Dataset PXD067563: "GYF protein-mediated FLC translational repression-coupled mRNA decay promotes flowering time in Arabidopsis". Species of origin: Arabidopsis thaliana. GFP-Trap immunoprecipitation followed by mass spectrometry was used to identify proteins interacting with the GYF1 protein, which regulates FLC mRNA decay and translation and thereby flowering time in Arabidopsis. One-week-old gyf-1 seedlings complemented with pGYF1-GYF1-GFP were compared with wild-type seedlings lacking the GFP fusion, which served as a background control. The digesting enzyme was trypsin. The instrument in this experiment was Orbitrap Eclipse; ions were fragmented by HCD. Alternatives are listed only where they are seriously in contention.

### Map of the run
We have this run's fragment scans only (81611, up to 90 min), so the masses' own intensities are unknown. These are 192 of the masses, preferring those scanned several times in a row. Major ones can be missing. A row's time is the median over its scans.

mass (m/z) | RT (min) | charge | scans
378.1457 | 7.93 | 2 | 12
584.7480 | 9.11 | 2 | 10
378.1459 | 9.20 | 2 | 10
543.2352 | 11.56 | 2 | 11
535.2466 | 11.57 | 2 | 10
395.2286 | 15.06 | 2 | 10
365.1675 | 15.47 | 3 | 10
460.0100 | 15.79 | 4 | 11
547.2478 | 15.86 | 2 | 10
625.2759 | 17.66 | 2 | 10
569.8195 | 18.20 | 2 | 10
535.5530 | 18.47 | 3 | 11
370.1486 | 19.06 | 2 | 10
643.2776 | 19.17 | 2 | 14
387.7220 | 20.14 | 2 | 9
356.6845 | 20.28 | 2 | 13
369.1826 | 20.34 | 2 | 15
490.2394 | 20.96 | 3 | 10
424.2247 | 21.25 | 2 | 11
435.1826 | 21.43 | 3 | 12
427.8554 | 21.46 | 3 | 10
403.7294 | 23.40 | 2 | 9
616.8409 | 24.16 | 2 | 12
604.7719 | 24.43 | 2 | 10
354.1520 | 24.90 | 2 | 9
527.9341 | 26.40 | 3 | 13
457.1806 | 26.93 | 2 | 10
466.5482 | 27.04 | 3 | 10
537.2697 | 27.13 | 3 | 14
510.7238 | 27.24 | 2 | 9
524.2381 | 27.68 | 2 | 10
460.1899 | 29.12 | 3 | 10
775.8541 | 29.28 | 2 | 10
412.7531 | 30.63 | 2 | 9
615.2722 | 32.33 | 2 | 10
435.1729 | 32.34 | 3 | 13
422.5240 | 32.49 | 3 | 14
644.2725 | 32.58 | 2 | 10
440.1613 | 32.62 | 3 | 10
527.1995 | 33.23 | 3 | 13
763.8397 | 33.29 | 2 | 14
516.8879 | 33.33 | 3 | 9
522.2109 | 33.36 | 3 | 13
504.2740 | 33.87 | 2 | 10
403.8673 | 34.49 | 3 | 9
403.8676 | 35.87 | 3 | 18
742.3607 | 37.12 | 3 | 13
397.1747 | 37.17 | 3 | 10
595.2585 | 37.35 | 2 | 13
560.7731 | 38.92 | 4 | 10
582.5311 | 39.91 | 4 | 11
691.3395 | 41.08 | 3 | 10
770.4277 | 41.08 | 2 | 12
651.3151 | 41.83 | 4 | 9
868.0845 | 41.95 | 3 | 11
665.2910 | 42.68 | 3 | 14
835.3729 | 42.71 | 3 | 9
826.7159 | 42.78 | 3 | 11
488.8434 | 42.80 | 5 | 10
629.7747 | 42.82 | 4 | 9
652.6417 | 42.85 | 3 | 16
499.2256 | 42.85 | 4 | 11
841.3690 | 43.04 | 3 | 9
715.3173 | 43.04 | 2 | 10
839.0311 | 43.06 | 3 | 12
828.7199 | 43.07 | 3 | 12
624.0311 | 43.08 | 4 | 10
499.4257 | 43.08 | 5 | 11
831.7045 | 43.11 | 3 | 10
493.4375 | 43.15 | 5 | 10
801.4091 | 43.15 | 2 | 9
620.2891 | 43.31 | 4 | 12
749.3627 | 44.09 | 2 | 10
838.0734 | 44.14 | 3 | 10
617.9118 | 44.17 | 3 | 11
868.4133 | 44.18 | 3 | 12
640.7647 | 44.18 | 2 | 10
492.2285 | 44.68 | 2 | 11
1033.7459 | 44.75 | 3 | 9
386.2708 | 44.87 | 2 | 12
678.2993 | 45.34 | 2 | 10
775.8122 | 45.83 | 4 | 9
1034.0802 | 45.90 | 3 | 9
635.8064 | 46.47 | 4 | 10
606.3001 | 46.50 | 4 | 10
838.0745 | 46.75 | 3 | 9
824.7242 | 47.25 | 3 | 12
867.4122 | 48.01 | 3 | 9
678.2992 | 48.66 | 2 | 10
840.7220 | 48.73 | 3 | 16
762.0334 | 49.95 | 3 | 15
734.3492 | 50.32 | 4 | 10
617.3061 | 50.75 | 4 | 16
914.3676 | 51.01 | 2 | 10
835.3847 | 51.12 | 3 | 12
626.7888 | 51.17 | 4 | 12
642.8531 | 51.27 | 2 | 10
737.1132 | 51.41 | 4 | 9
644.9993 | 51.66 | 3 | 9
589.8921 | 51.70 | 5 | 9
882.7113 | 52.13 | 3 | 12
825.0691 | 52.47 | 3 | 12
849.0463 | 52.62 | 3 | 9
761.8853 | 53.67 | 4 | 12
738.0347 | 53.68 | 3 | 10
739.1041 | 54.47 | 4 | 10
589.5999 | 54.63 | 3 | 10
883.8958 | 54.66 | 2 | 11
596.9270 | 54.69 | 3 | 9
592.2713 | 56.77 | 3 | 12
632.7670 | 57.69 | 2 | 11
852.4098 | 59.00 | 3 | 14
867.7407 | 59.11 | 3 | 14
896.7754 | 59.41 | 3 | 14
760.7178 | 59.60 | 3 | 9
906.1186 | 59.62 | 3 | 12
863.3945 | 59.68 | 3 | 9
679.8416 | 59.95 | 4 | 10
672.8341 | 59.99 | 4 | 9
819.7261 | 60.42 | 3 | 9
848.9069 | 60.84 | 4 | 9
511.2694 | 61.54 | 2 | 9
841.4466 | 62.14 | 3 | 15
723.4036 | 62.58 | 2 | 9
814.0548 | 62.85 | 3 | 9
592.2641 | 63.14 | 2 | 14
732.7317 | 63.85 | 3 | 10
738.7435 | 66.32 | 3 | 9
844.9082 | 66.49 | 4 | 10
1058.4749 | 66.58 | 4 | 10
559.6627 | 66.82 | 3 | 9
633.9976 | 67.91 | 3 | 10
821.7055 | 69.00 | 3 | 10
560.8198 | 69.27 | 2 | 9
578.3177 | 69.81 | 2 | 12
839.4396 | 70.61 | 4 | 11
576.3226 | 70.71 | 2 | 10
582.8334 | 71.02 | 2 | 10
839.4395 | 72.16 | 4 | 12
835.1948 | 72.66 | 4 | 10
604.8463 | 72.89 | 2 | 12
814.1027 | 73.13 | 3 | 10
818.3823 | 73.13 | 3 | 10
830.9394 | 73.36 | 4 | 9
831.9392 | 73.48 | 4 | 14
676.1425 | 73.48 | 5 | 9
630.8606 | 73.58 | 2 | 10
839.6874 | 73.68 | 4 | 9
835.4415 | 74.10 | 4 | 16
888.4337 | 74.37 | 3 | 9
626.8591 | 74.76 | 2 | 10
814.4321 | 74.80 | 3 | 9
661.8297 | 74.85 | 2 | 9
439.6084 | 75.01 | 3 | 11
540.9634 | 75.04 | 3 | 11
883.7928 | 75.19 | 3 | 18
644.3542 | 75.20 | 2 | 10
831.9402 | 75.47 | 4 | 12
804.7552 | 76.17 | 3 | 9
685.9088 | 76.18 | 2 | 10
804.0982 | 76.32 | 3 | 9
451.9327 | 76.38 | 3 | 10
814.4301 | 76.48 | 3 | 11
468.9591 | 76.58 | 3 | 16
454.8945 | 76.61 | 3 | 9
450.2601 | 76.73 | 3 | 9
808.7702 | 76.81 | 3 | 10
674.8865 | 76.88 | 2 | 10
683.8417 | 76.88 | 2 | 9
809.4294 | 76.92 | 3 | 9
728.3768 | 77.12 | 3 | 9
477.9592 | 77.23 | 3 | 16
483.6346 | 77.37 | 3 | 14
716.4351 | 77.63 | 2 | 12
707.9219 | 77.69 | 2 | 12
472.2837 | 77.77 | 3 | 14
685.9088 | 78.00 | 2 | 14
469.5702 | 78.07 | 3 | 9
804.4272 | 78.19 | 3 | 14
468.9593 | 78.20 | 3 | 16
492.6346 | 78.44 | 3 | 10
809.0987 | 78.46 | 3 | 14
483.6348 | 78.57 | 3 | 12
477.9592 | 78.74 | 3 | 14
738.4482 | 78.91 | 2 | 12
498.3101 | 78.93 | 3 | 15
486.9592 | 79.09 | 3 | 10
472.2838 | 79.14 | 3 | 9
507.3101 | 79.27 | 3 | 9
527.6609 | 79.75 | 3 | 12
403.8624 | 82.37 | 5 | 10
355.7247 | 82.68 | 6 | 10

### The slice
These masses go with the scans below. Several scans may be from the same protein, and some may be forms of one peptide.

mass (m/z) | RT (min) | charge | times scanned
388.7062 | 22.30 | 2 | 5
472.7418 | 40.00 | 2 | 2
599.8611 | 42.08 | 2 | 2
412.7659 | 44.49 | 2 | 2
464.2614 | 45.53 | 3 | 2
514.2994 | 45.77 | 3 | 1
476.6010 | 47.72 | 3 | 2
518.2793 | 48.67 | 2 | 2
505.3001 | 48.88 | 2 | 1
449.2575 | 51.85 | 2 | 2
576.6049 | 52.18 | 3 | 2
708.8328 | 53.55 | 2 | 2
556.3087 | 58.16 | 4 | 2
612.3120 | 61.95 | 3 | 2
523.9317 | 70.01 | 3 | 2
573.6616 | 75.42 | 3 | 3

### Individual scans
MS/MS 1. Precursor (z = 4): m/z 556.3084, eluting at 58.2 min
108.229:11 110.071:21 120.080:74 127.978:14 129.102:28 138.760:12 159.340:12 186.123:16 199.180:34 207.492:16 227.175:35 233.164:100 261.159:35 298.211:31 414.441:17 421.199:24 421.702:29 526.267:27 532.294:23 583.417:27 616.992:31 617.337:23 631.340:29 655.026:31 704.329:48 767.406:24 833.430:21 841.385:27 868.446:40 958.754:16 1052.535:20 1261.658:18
Suggested sequence: FILLAMSGKPLPIHGDGSNVR - probable, 90%
From: Trifunctional UDP-glucose 4,6-dehydratase/UDP-4-keto-6-deoxy-D-glucose 3,5-epimerase/UDP-4-keto-L-rhamnose-reductase RHM2 (RHM2, Q9LPG6)
Peak identities:
* 704.329 = y(7)
* 841.385 = y(8)
* 421.199 = y(8)++
* 526.267 = y(10)++
* 1261.658 = y(12)
* 631.340 = y(12)++
* 767.406 = y(15)++
* 868.446 = y(17)++
* 616.992 = y(18)+++
* 261.159 = b(2)
* 233.164 = a(2)
* 186.123 = int. GK
* 199.180 = int. IL-CO
* 227.175 = int. IL
* 298.211 = int. LLA
* 110.071 = Imm-H
* 120.080 = Imm-F

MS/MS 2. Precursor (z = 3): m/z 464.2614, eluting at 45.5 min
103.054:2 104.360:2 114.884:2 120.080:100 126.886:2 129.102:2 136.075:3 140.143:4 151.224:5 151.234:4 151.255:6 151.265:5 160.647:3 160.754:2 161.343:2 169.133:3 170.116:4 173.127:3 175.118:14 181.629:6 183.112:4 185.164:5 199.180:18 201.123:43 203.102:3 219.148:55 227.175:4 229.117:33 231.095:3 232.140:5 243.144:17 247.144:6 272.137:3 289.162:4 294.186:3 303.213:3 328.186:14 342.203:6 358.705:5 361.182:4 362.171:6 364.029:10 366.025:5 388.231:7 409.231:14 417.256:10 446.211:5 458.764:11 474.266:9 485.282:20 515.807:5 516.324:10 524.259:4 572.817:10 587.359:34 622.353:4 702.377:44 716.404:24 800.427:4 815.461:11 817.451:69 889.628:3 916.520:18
Suggested sequence: FVDLVTEAVNKR - confident, 99%
From: Tripeptidyl-peptidase 2 (TPP2, F4JVN6)
Peak identities:
* 175.118 = y(1)
* 303.213 = y(2)
* 417.256 = y(3)
* 516.324 = y(4)
* 587.359 = y(5)
* 294.186 = y(5)++
* 716.404 = y(6)
* 358.705 = y(6)++
* 817.451 = y(7)
* 409.231 = y(7)++
* 916.520 = y(8)
* 458.764 = y(8)++
* 572.817 = y(10)++
* 622.353 = y(11)++
* 247.144 = b(2)
* 362.171 = b(3)
* 800.427 = y(7)-NH3
* 219.148 = a(2)
* 173.127 = int. VT-CO
* 183.112 = int. VT-H2O
* 201.123 = int. VT
* 203.102 = int. TE-CO
* 229.117 = int. DL
* 231.095 = int. TE
* 243.144 = int. NK
* 328.186 = int. VDL
* 120.080 = Imm-F
Looks chimeric with: IIDLIEGR [z=2] - b(2) 227.175, y(2) 232.140, b(3) 342.203, y(3) 361.182, y(4) 474.266, y(6) 702.377, y(7) 815.461

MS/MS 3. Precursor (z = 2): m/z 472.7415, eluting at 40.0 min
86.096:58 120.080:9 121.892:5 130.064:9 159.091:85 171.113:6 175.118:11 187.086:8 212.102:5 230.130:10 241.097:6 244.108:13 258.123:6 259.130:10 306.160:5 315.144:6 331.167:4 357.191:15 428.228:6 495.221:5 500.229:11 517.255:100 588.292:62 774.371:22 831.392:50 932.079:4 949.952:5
Suggested sequence: LGWAPNMR - confident, 99%
From: GDP-mannose 3,5-epimerase (At5g28840, Q93VR3)
Peak identities:
* 175.118 = y(1)
* 306.160 = y(2)
* 517.255 = y(4)
* 259.130 = y(4)++
* 588.292 = y(5)
* 774.371 = y(6)
* 831.392 = y(7)
* 171.113 = b(2)
* 357.191 = b(3)
* 428.228 = b(4)
* 500.229 = y(4)-NH3
* 212.102 = int. PN
* 230.130 = int. WA-CO
* 244.108 = int. GW
* 258.123 = int. WA
* 315.144 = int. GWA
* 86.096 = Imm-L/I
* 159.091 = Imm-W

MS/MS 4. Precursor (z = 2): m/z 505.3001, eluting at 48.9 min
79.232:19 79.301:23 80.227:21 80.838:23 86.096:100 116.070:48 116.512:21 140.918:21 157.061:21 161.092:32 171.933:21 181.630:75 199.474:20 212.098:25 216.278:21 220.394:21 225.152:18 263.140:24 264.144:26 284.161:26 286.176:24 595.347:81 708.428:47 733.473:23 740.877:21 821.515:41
Suggested sequence: STLITALYK - probable, 90%
From: ABC transporter C family member 4 (ABCC4, Q7DM58) (or a close relative)
Peak identities:
* 595.347 = y(5)
* 708.428 = y(6)
* 821.515 = y(7)
* 284.161 = b(3)-H2O
* 161.092 = a(2)
* 286.176 = int. ITA
* 86.096 = Imm-L/I

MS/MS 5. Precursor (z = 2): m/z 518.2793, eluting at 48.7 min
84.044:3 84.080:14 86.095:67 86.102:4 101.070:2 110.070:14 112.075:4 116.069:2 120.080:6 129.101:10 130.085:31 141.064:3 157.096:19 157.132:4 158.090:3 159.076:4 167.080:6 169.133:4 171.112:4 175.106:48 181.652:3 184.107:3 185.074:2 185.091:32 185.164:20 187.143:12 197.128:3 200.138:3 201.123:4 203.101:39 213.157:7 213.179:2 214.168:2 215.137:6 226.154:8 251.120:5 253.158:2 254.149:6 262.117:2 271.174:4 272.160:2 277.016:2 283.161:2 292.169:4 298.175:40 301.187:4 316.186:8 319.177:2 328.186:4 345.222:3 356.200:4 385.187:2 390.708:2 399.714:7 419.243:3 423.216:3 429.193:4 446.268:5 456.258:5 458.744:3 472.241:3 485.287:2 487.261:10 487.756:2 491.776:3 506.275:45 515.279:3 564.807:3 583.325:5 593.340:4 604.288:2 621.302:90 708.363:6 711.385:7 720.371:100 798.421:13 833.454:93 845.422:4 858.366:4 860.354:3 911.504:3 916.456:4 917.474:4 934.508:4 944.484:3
Suggested sequence: TTLVDSMLR - confident, 99%
From: Putative elongation factor TypA-like SVR3, chloroplastic (SVR3, F4K410)
Peak identities:
* 419.243 = y(3)
* 506.275 = y(4)
* 621.302 = y(5)
* 720.371 = y(6)
* 833.454 = y(7)
* 934.508 = y(8)
* 203.101 = b(2)
* 316.186 = b(3)
* 158.090 = y(1)-NH3
* 271.174 = y(2)-NH3
* 917.474 = y(8)-NH3
* 185.091 = b(2)-H2O
* 298.175 = b(3)-H2O
* 175.106 = a(2)
* 185.164 = int. LV-CO
* 187.143 = int. TL-CO
* 197.128 = int. TL-H2O
* 213.157 = int. LV
* 215.137 = int. TL
* 328.186 = int. LVD
* 86.095 = Imm-L/I

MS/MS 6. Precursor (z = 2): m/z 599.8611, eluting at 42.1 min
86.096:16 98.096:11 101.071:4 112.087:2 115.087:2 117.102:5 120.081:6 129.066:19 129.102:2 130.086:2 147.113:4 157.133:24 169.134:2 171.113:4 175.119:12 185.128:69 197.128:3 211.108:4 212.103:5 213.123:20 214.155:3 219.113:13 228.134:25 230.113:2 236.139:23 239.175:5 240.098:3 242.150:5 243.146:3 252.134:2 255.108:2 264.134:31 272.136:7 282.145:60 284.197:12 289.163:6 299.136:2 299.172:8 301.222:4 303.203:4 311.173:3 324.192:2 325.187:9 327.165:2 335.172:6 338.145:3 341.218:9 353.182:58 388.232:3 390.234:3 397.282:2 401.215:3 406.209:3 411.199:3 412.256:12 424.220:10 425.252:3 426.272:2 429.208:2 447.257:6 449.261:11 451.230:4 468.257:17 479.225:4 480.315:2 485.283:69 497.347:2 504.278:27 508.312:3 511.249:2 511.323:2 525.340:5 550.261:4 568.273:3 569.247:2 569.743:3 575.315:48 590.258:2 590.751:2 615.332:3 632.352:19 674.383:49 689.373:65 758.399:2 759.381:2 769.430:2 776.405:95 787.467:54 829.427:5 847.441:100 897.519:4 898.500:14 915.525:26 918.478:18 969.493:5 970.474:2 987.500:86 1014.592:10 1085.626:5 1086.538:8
Suggested sequence: LAVQLVAGGSGVK - confident, 99%
From: D-3-phosphoglycerate dehydrogenase 1, chloroplastic (PGDH1, O49485)
Peak identities:
* 147.113 = y(1)
* 303.203 = y(3)
* 390.234 = y(4)
* 447.257 = y(5)
* 504.278 = y(6)
* 575.315 = y(7)
* 674.383 = y(8)
* 787.467 = y(9)
* 915.525 = y(10)
* 1014.592 = y(11)
* 1085.626 = y(12)
* 185.128 = b(2)
* 284.197 = b(3)
* 412.256 = b(4)
* 525.340 = b(5)
* 129.102 = y(1)-H2O
* 130.086 = y(1)-NH3
* 897.519 = y(10)-H2O
* 898.500 = y(10)-NH3
* 449.261 = y(10)-H2O++
* 508.312 = b(5)-NH3
* 157.133 = a(2)
* 497.347 = a(5)
* 228.134 = int. VAG
* 299.172 = int. AVQ
* 341.218 = int. VQL
* 86.096 = Imm-L/I
* 101.071 = Imm-Q

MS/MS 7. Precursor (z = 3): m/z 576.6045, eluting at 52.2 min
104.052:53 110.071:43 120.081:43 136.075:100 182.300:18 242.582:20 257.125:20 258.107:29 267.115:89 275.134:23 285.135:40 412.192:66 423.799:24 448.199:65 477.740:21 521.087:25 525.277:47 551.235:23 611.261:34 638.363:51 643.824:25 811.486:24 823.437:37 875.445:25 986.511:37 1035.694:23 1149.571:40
Suggested sequence: MYFHYYGQLLHQQ - confident, 99%
From: Probable histone-arginine methyltransferase 1.3 (PRMT13, Q84W92) (or a close relative)
Peak identities:
* 275.134 = y(2)
* 412.192 = y(3)
* 525.277 = y(4)
* 638.363 = y(5)
* 823.437 = y(7)
* 986.511 = y(8)
* 1149.571 = y(9)
* 643.824 = y(10)++
* 257.125 = y(2)-H2O
* 258.107 = y(2)-NH3
* 267.115 = a(2)
* 285.135 = int. FH
* 448.199 = int. YFH
* 611.261 = int. YFHY
* 104.052 = Imm-M
* 110.071 = Imm-H
* 120.081 = Imm-F
* 136.075 = Imm-Y

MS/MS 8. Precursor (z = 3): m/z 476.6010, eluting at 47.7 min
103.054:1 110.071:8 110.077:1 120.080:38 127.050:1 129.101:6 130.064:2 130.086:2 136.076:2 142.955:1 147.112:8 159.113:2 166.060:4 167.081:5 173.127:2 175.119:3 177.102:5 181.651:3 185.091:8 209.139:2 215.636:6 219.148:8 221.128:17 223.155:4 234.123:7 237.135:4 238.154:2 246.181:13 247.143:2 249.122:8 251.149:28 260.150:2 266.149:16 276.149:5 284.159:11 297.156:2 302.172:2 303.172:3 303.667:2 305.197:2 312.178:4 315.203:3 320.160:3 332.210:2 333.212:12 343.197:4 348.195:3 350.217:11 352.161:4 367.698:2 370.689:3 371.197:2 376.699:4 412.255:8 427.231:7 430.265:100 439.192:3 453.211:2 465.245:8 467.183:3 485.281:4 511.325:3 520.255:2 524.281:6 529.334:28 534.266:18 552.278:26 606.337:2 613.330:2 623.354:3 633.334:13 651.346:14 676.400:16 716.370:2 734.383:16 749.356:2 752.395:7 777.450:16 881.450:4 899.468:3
Suggested sequence: LHVDSVTFVPSVK - confident, 99%
From: Chalcone--flavanone isomerase 1 (CHI1, P41088)
Peak identities:
* 147.112 = y(1)
* 246.181 = y(2)
* 333.212 = y(3)
* 430.265 = y(4)
* 215.636 = y(4)++
* 529.334 = y(5)
* 676.400 = y(6)
* 777.450 = y(7)
* 251.149 = b(2)
* 350.217 = b(3)
* 465.245 = b(4)
* 552.278 = b(5)
* 651.346 = b(6)
* 752.395 = b(7)
* 376.699 = b(7)++
* 899.468 = b(8)
* 129.101 = y(1)-H2O
* 130.086 = y(1)-NH3
* 315.203 = y(3)-H2O
* 412.255 = y(4)-H2O
* 511.325 = y(5)-H2O
* 332.210 = b(3)-H2O
* 534.266 = b(5)-H2O
* 633.334 = b(6)-H2O
* 734.383 = b(7)-H2O
* 367.698 = b(7)-H2O++
* 881.450 = b(8)-H2O
* 223.155 = a(2)
* 524.281 = a(5)
* 623.354 = a(6)
* 167.081 = int. PS-H2O
* 185.091 = int. PS
* 209.139 = int. HV-CO
* 219.148 = int. FV-CO
* 221.128 = int. TF-CO
* 237.135 = int. HV
* 247.143 = int. FV
* 249.122 = int. TF
* 266.149 = int. VPS-H2O
* 284.159 = int. VPS
* 352.161 = int. HVD
* 439.192 = int. HVDS
* 110.071 = Imm-H
* 120.080 = Imm-F

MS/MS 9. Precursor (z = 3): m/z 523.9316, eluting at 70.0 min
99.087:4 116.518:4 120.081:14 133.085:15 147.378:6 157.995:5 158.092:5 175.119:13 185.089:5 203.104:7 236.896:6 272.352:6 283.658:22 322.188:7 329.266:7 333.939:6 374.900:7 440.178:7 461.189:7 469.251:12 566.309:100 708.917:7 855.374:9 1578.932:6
Suggested sequence: TTEELTESIPFFR - confident, 99%
From: Chalcone--flavanone isomerase 1 (CHI1, P41088)
Peak identities:
* 175.119 = y(1)
* 322.188 = y(2)
* 469.251 = y(3)
* 566.309 = y(4)
* 283.658 = y(4)++
* 203.104 = b(2)
* 461.189 = b(4)
* 158.092 = y(1)-NH3
* 185.089 = b(2)-H2O
* 120.081 = Imm-F

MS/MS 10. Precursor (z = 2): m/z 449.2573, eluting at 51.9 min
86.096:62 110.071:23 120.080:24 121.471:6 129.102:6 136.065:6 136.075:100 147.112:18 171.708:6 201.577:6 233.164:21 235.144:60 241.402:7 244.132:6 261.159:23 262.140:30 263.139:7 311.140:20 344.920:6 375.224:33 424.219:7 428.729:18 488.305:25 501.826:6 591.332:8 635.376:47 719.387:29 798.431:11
Suggested sequence: VYFLLDK - confident, 99%
From: F20D22.4 protein (F20D22.4, O64488)
Peak identities:
* 147.112 = y(1)
* 262.140 = y(2)
* 375.224 = y(3)
* 488.305 = y(4)
* 635.376 = y(5)
* 798.431 = y(6)
* 263.139 = b(2)
* 129.102 = y(1)-H2O
* 244.132 = y(2)-H2O
* 235.144 = a(2)
* 233.164 = int. FL-CO
* 261.159 = int. FL
* 311.140 = int. YF
* 424.219 = int. YFL
* 86.096 = Imm-L/I
* 120.080 = Imm-F
* 136.075 = Imm-Y

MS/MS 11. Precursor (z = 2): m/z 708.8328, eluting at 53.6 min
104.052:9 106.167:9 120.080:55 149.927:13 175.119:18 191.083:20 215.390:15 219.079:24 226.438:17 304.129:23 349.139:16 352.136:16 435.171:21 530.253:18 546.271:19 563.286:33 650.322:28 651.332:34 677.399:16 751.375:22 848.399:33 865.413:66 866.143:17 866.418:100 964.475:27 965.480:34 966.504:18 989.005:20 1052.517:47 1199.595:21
Suggested sequence: MSFSVNTSPFSGR - confident, 99%
From: Putative elongation factor TypA-like SVR3, chloroplastic (SVR3, F4K410)
Peak identities:
* 175.119 = y(1)
* 563.286 = y(5)
* 650.322 = y(6)
* 751.375 = y(7)
* 865.413 = y(8)
* 964.475 = y(9)
* 219.079 = b(2)
* 546.271 = y(5)-NH3
* 848.399 = y(8)-NH3
* 435.171 = b(4)-H2O
* 191.083 = a(2)
* 104.052 = Imm-M
* 120.080 = Imm-F

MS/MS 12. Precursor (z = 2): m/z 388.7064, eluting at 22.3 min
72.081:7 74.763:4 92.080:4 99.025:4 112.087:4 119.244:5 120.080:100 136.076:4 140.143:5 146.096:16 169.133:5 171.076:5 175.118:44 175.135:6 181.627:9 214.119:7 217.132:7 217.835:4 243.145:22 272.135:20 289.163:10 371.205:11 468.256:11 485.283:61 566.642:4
Suggested sequence: no reliable match

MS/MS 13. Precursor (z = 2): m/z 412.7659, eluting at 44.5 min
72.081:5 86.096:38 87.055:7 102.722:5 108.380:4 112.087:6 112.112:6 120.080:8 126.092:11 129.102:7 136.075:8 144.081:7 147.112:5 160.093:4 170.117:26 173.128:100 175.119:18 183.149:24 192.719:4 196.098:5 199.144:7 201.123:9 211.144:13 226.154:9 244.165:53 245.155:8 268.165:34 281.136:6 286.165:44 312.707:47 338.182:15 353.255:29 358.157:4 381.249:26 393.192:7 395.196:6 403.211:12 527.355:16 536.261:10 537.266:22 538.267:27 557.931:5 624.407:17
Suggested sequence: not identified

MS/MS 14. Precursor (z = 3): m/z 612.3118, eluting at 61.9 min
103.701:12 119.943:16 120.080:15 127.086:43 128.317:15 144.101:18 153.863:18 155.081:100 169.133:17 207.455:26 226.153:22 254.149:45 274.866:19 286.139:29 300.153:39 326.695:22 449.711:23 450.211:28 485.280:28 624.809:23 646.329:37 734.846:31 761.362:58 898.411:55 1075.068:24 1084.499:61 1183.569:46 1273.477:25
Suggested sequence: GPVIDAVVWHDGEVWR - confident, 99%
From: Tripeptidyl-peptidase 2 (TPP2, F4JVN6)
Peak identities:
* 646.329 = y(5)
* 761.362 = y(6)
* 898.411 = y(7)
* 449.711 = y(7)++
* 1084.499 = y(8)
* 1183.569 = y(9)
* 734.846 = y(12)++
* 155.081 = b(2)
* 254.149 = b(3)
* 127.086 = a(2)
* 226.153 = a(3)
* 286.139 = int. DAV
* 300.153 = int. IDA

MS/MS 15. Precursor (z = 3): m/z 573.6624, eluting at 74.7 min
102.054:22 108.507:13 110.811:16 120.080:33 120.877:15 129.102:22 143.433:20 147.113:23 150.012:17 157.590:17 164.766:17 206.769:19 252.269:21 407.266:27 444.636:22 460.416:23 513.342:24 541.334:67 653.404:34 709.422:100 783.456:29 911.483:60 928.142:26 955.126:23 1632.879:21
Suggested sequence: KIGEIPAVEEFVFLK - probable, 90%
From: D-3-phosphoglycerate dehydrogenase 1, chloroplastic (PGDH1, O49485)
Peak identities:
* 147.113 = y(1)
* 407.266 = y(3)
* 653.404 = y(5)
* 911.483 = y(7)
* 541.334 = b(5)
* 709.422 = b(7)
* 129.102 = y(1)-H2O
* 513.342 = a(5)
* 102.054 = Imm-E
* 120.080 = Imm-F

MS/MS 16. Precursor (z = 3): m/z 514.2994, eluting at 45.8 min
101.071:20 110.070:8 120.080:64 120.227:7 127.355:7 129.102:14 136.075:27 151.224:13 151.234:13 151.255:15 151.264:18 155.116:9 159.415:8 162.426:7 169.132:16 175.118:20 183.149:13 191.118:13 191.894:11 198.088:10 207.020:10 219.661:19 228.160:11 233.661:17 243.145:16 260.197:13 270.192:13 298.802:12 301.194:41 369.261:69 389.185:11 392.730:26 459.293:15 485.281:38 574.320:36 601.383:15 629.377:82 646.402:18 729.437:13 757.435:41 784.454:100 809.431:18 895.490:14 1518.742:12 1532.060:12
Suggested sequence: IRVPYQPIDAQLK - confident, 99%
From: Tripeptidyl-peptidase 2 (TPP2, F4JVN6)
Peak identities:
* 260.197 = y(2)
* 459.293 = y(4)
* 574.320 = y(5)
* 784.454 = y(7)
* 392.730 = y(7)++
* 270.192 = b(2)
* 369.261 = b(3)
* 233.661 = b(4)++
* 629.377 = b(5)
* 757.435 = b(6)
* 129.102 = y(1)-H2O
* 895.490 = y(8)-NH3
* 601.383 = a(5)
* 729.437 = a(6)
* 101.071 = Imm-Q
* 136.075 = Imm-Y

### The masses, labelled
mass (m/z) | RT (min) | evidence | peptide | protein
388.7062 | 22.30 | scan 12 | not assigned | -
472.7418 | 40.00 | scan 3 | LGWAPNMR | At5g28840
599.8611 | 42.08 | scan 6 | LAVQLVAGGSGVK | PGDH1
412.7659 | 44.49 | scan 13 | not assigned | -
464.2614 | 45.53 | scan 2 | FVDLVTEAVNKR | TPP2
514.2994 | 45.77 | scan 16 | IRVPYQPIDAQLK | TPP2
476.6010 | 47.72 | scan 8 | LHVDSVTFVPSVK | CHI1
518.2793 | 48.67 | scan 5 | TTLVDSMLR | SVR3
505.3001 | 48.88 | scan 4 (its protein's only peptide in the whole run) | STLITALYK | ABCC4 (or a close relative) (rests on one peptide)
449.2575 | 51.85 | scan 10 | VYFLLDK | F20D22.4
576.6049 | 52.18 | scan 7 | MYFHYYGQLLHQQ | PRMT13 (or a close relative)
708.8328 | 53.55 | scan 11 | MSFSVNTSPFSGR | SVR3
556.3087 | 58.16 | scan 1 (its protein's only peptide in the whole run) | FILLAMSGKPLPIHGDGSNVR | RHM2 (rests on one peptide)
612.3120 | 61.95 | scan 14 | GPVIDAVVWHDGEVWR | TPP2
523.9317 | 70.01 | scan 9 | TTEELTESIPFFR | CHI1
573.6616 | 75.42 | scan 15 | KIGEIPAVEEFVFLK | PGDH1

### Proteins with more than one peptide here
- Scans 2, 14 and 16: 3 peptides of Tripeptidyl-peptidase 2 (TPP2, F4JVN6). These scans cover residues 294-309, 449-460 and 913-925 of its 1380 residues.
- Scans 5 and 11: 2 peptides of Putative elongation factor TypA-like SVR3, chloroplastic (SVR3, F4K410). These scans cover residues 96-104 and 386-398 of its 675 residues.
- Scans 6 and 15: 2 peptides of D-3-phosphoglycerate dehydrogenase 1, chloroplastic (PGDH1, O49485). These scans cover residues 398-410 and 588-602 of its 603 residues.
- Scans 8 and 9: 2 peptides of Chalcone--flavanone isomerase 1 (CHI1, P41088). These scans cover residues 19-31 and 81-93 of its 246 residues.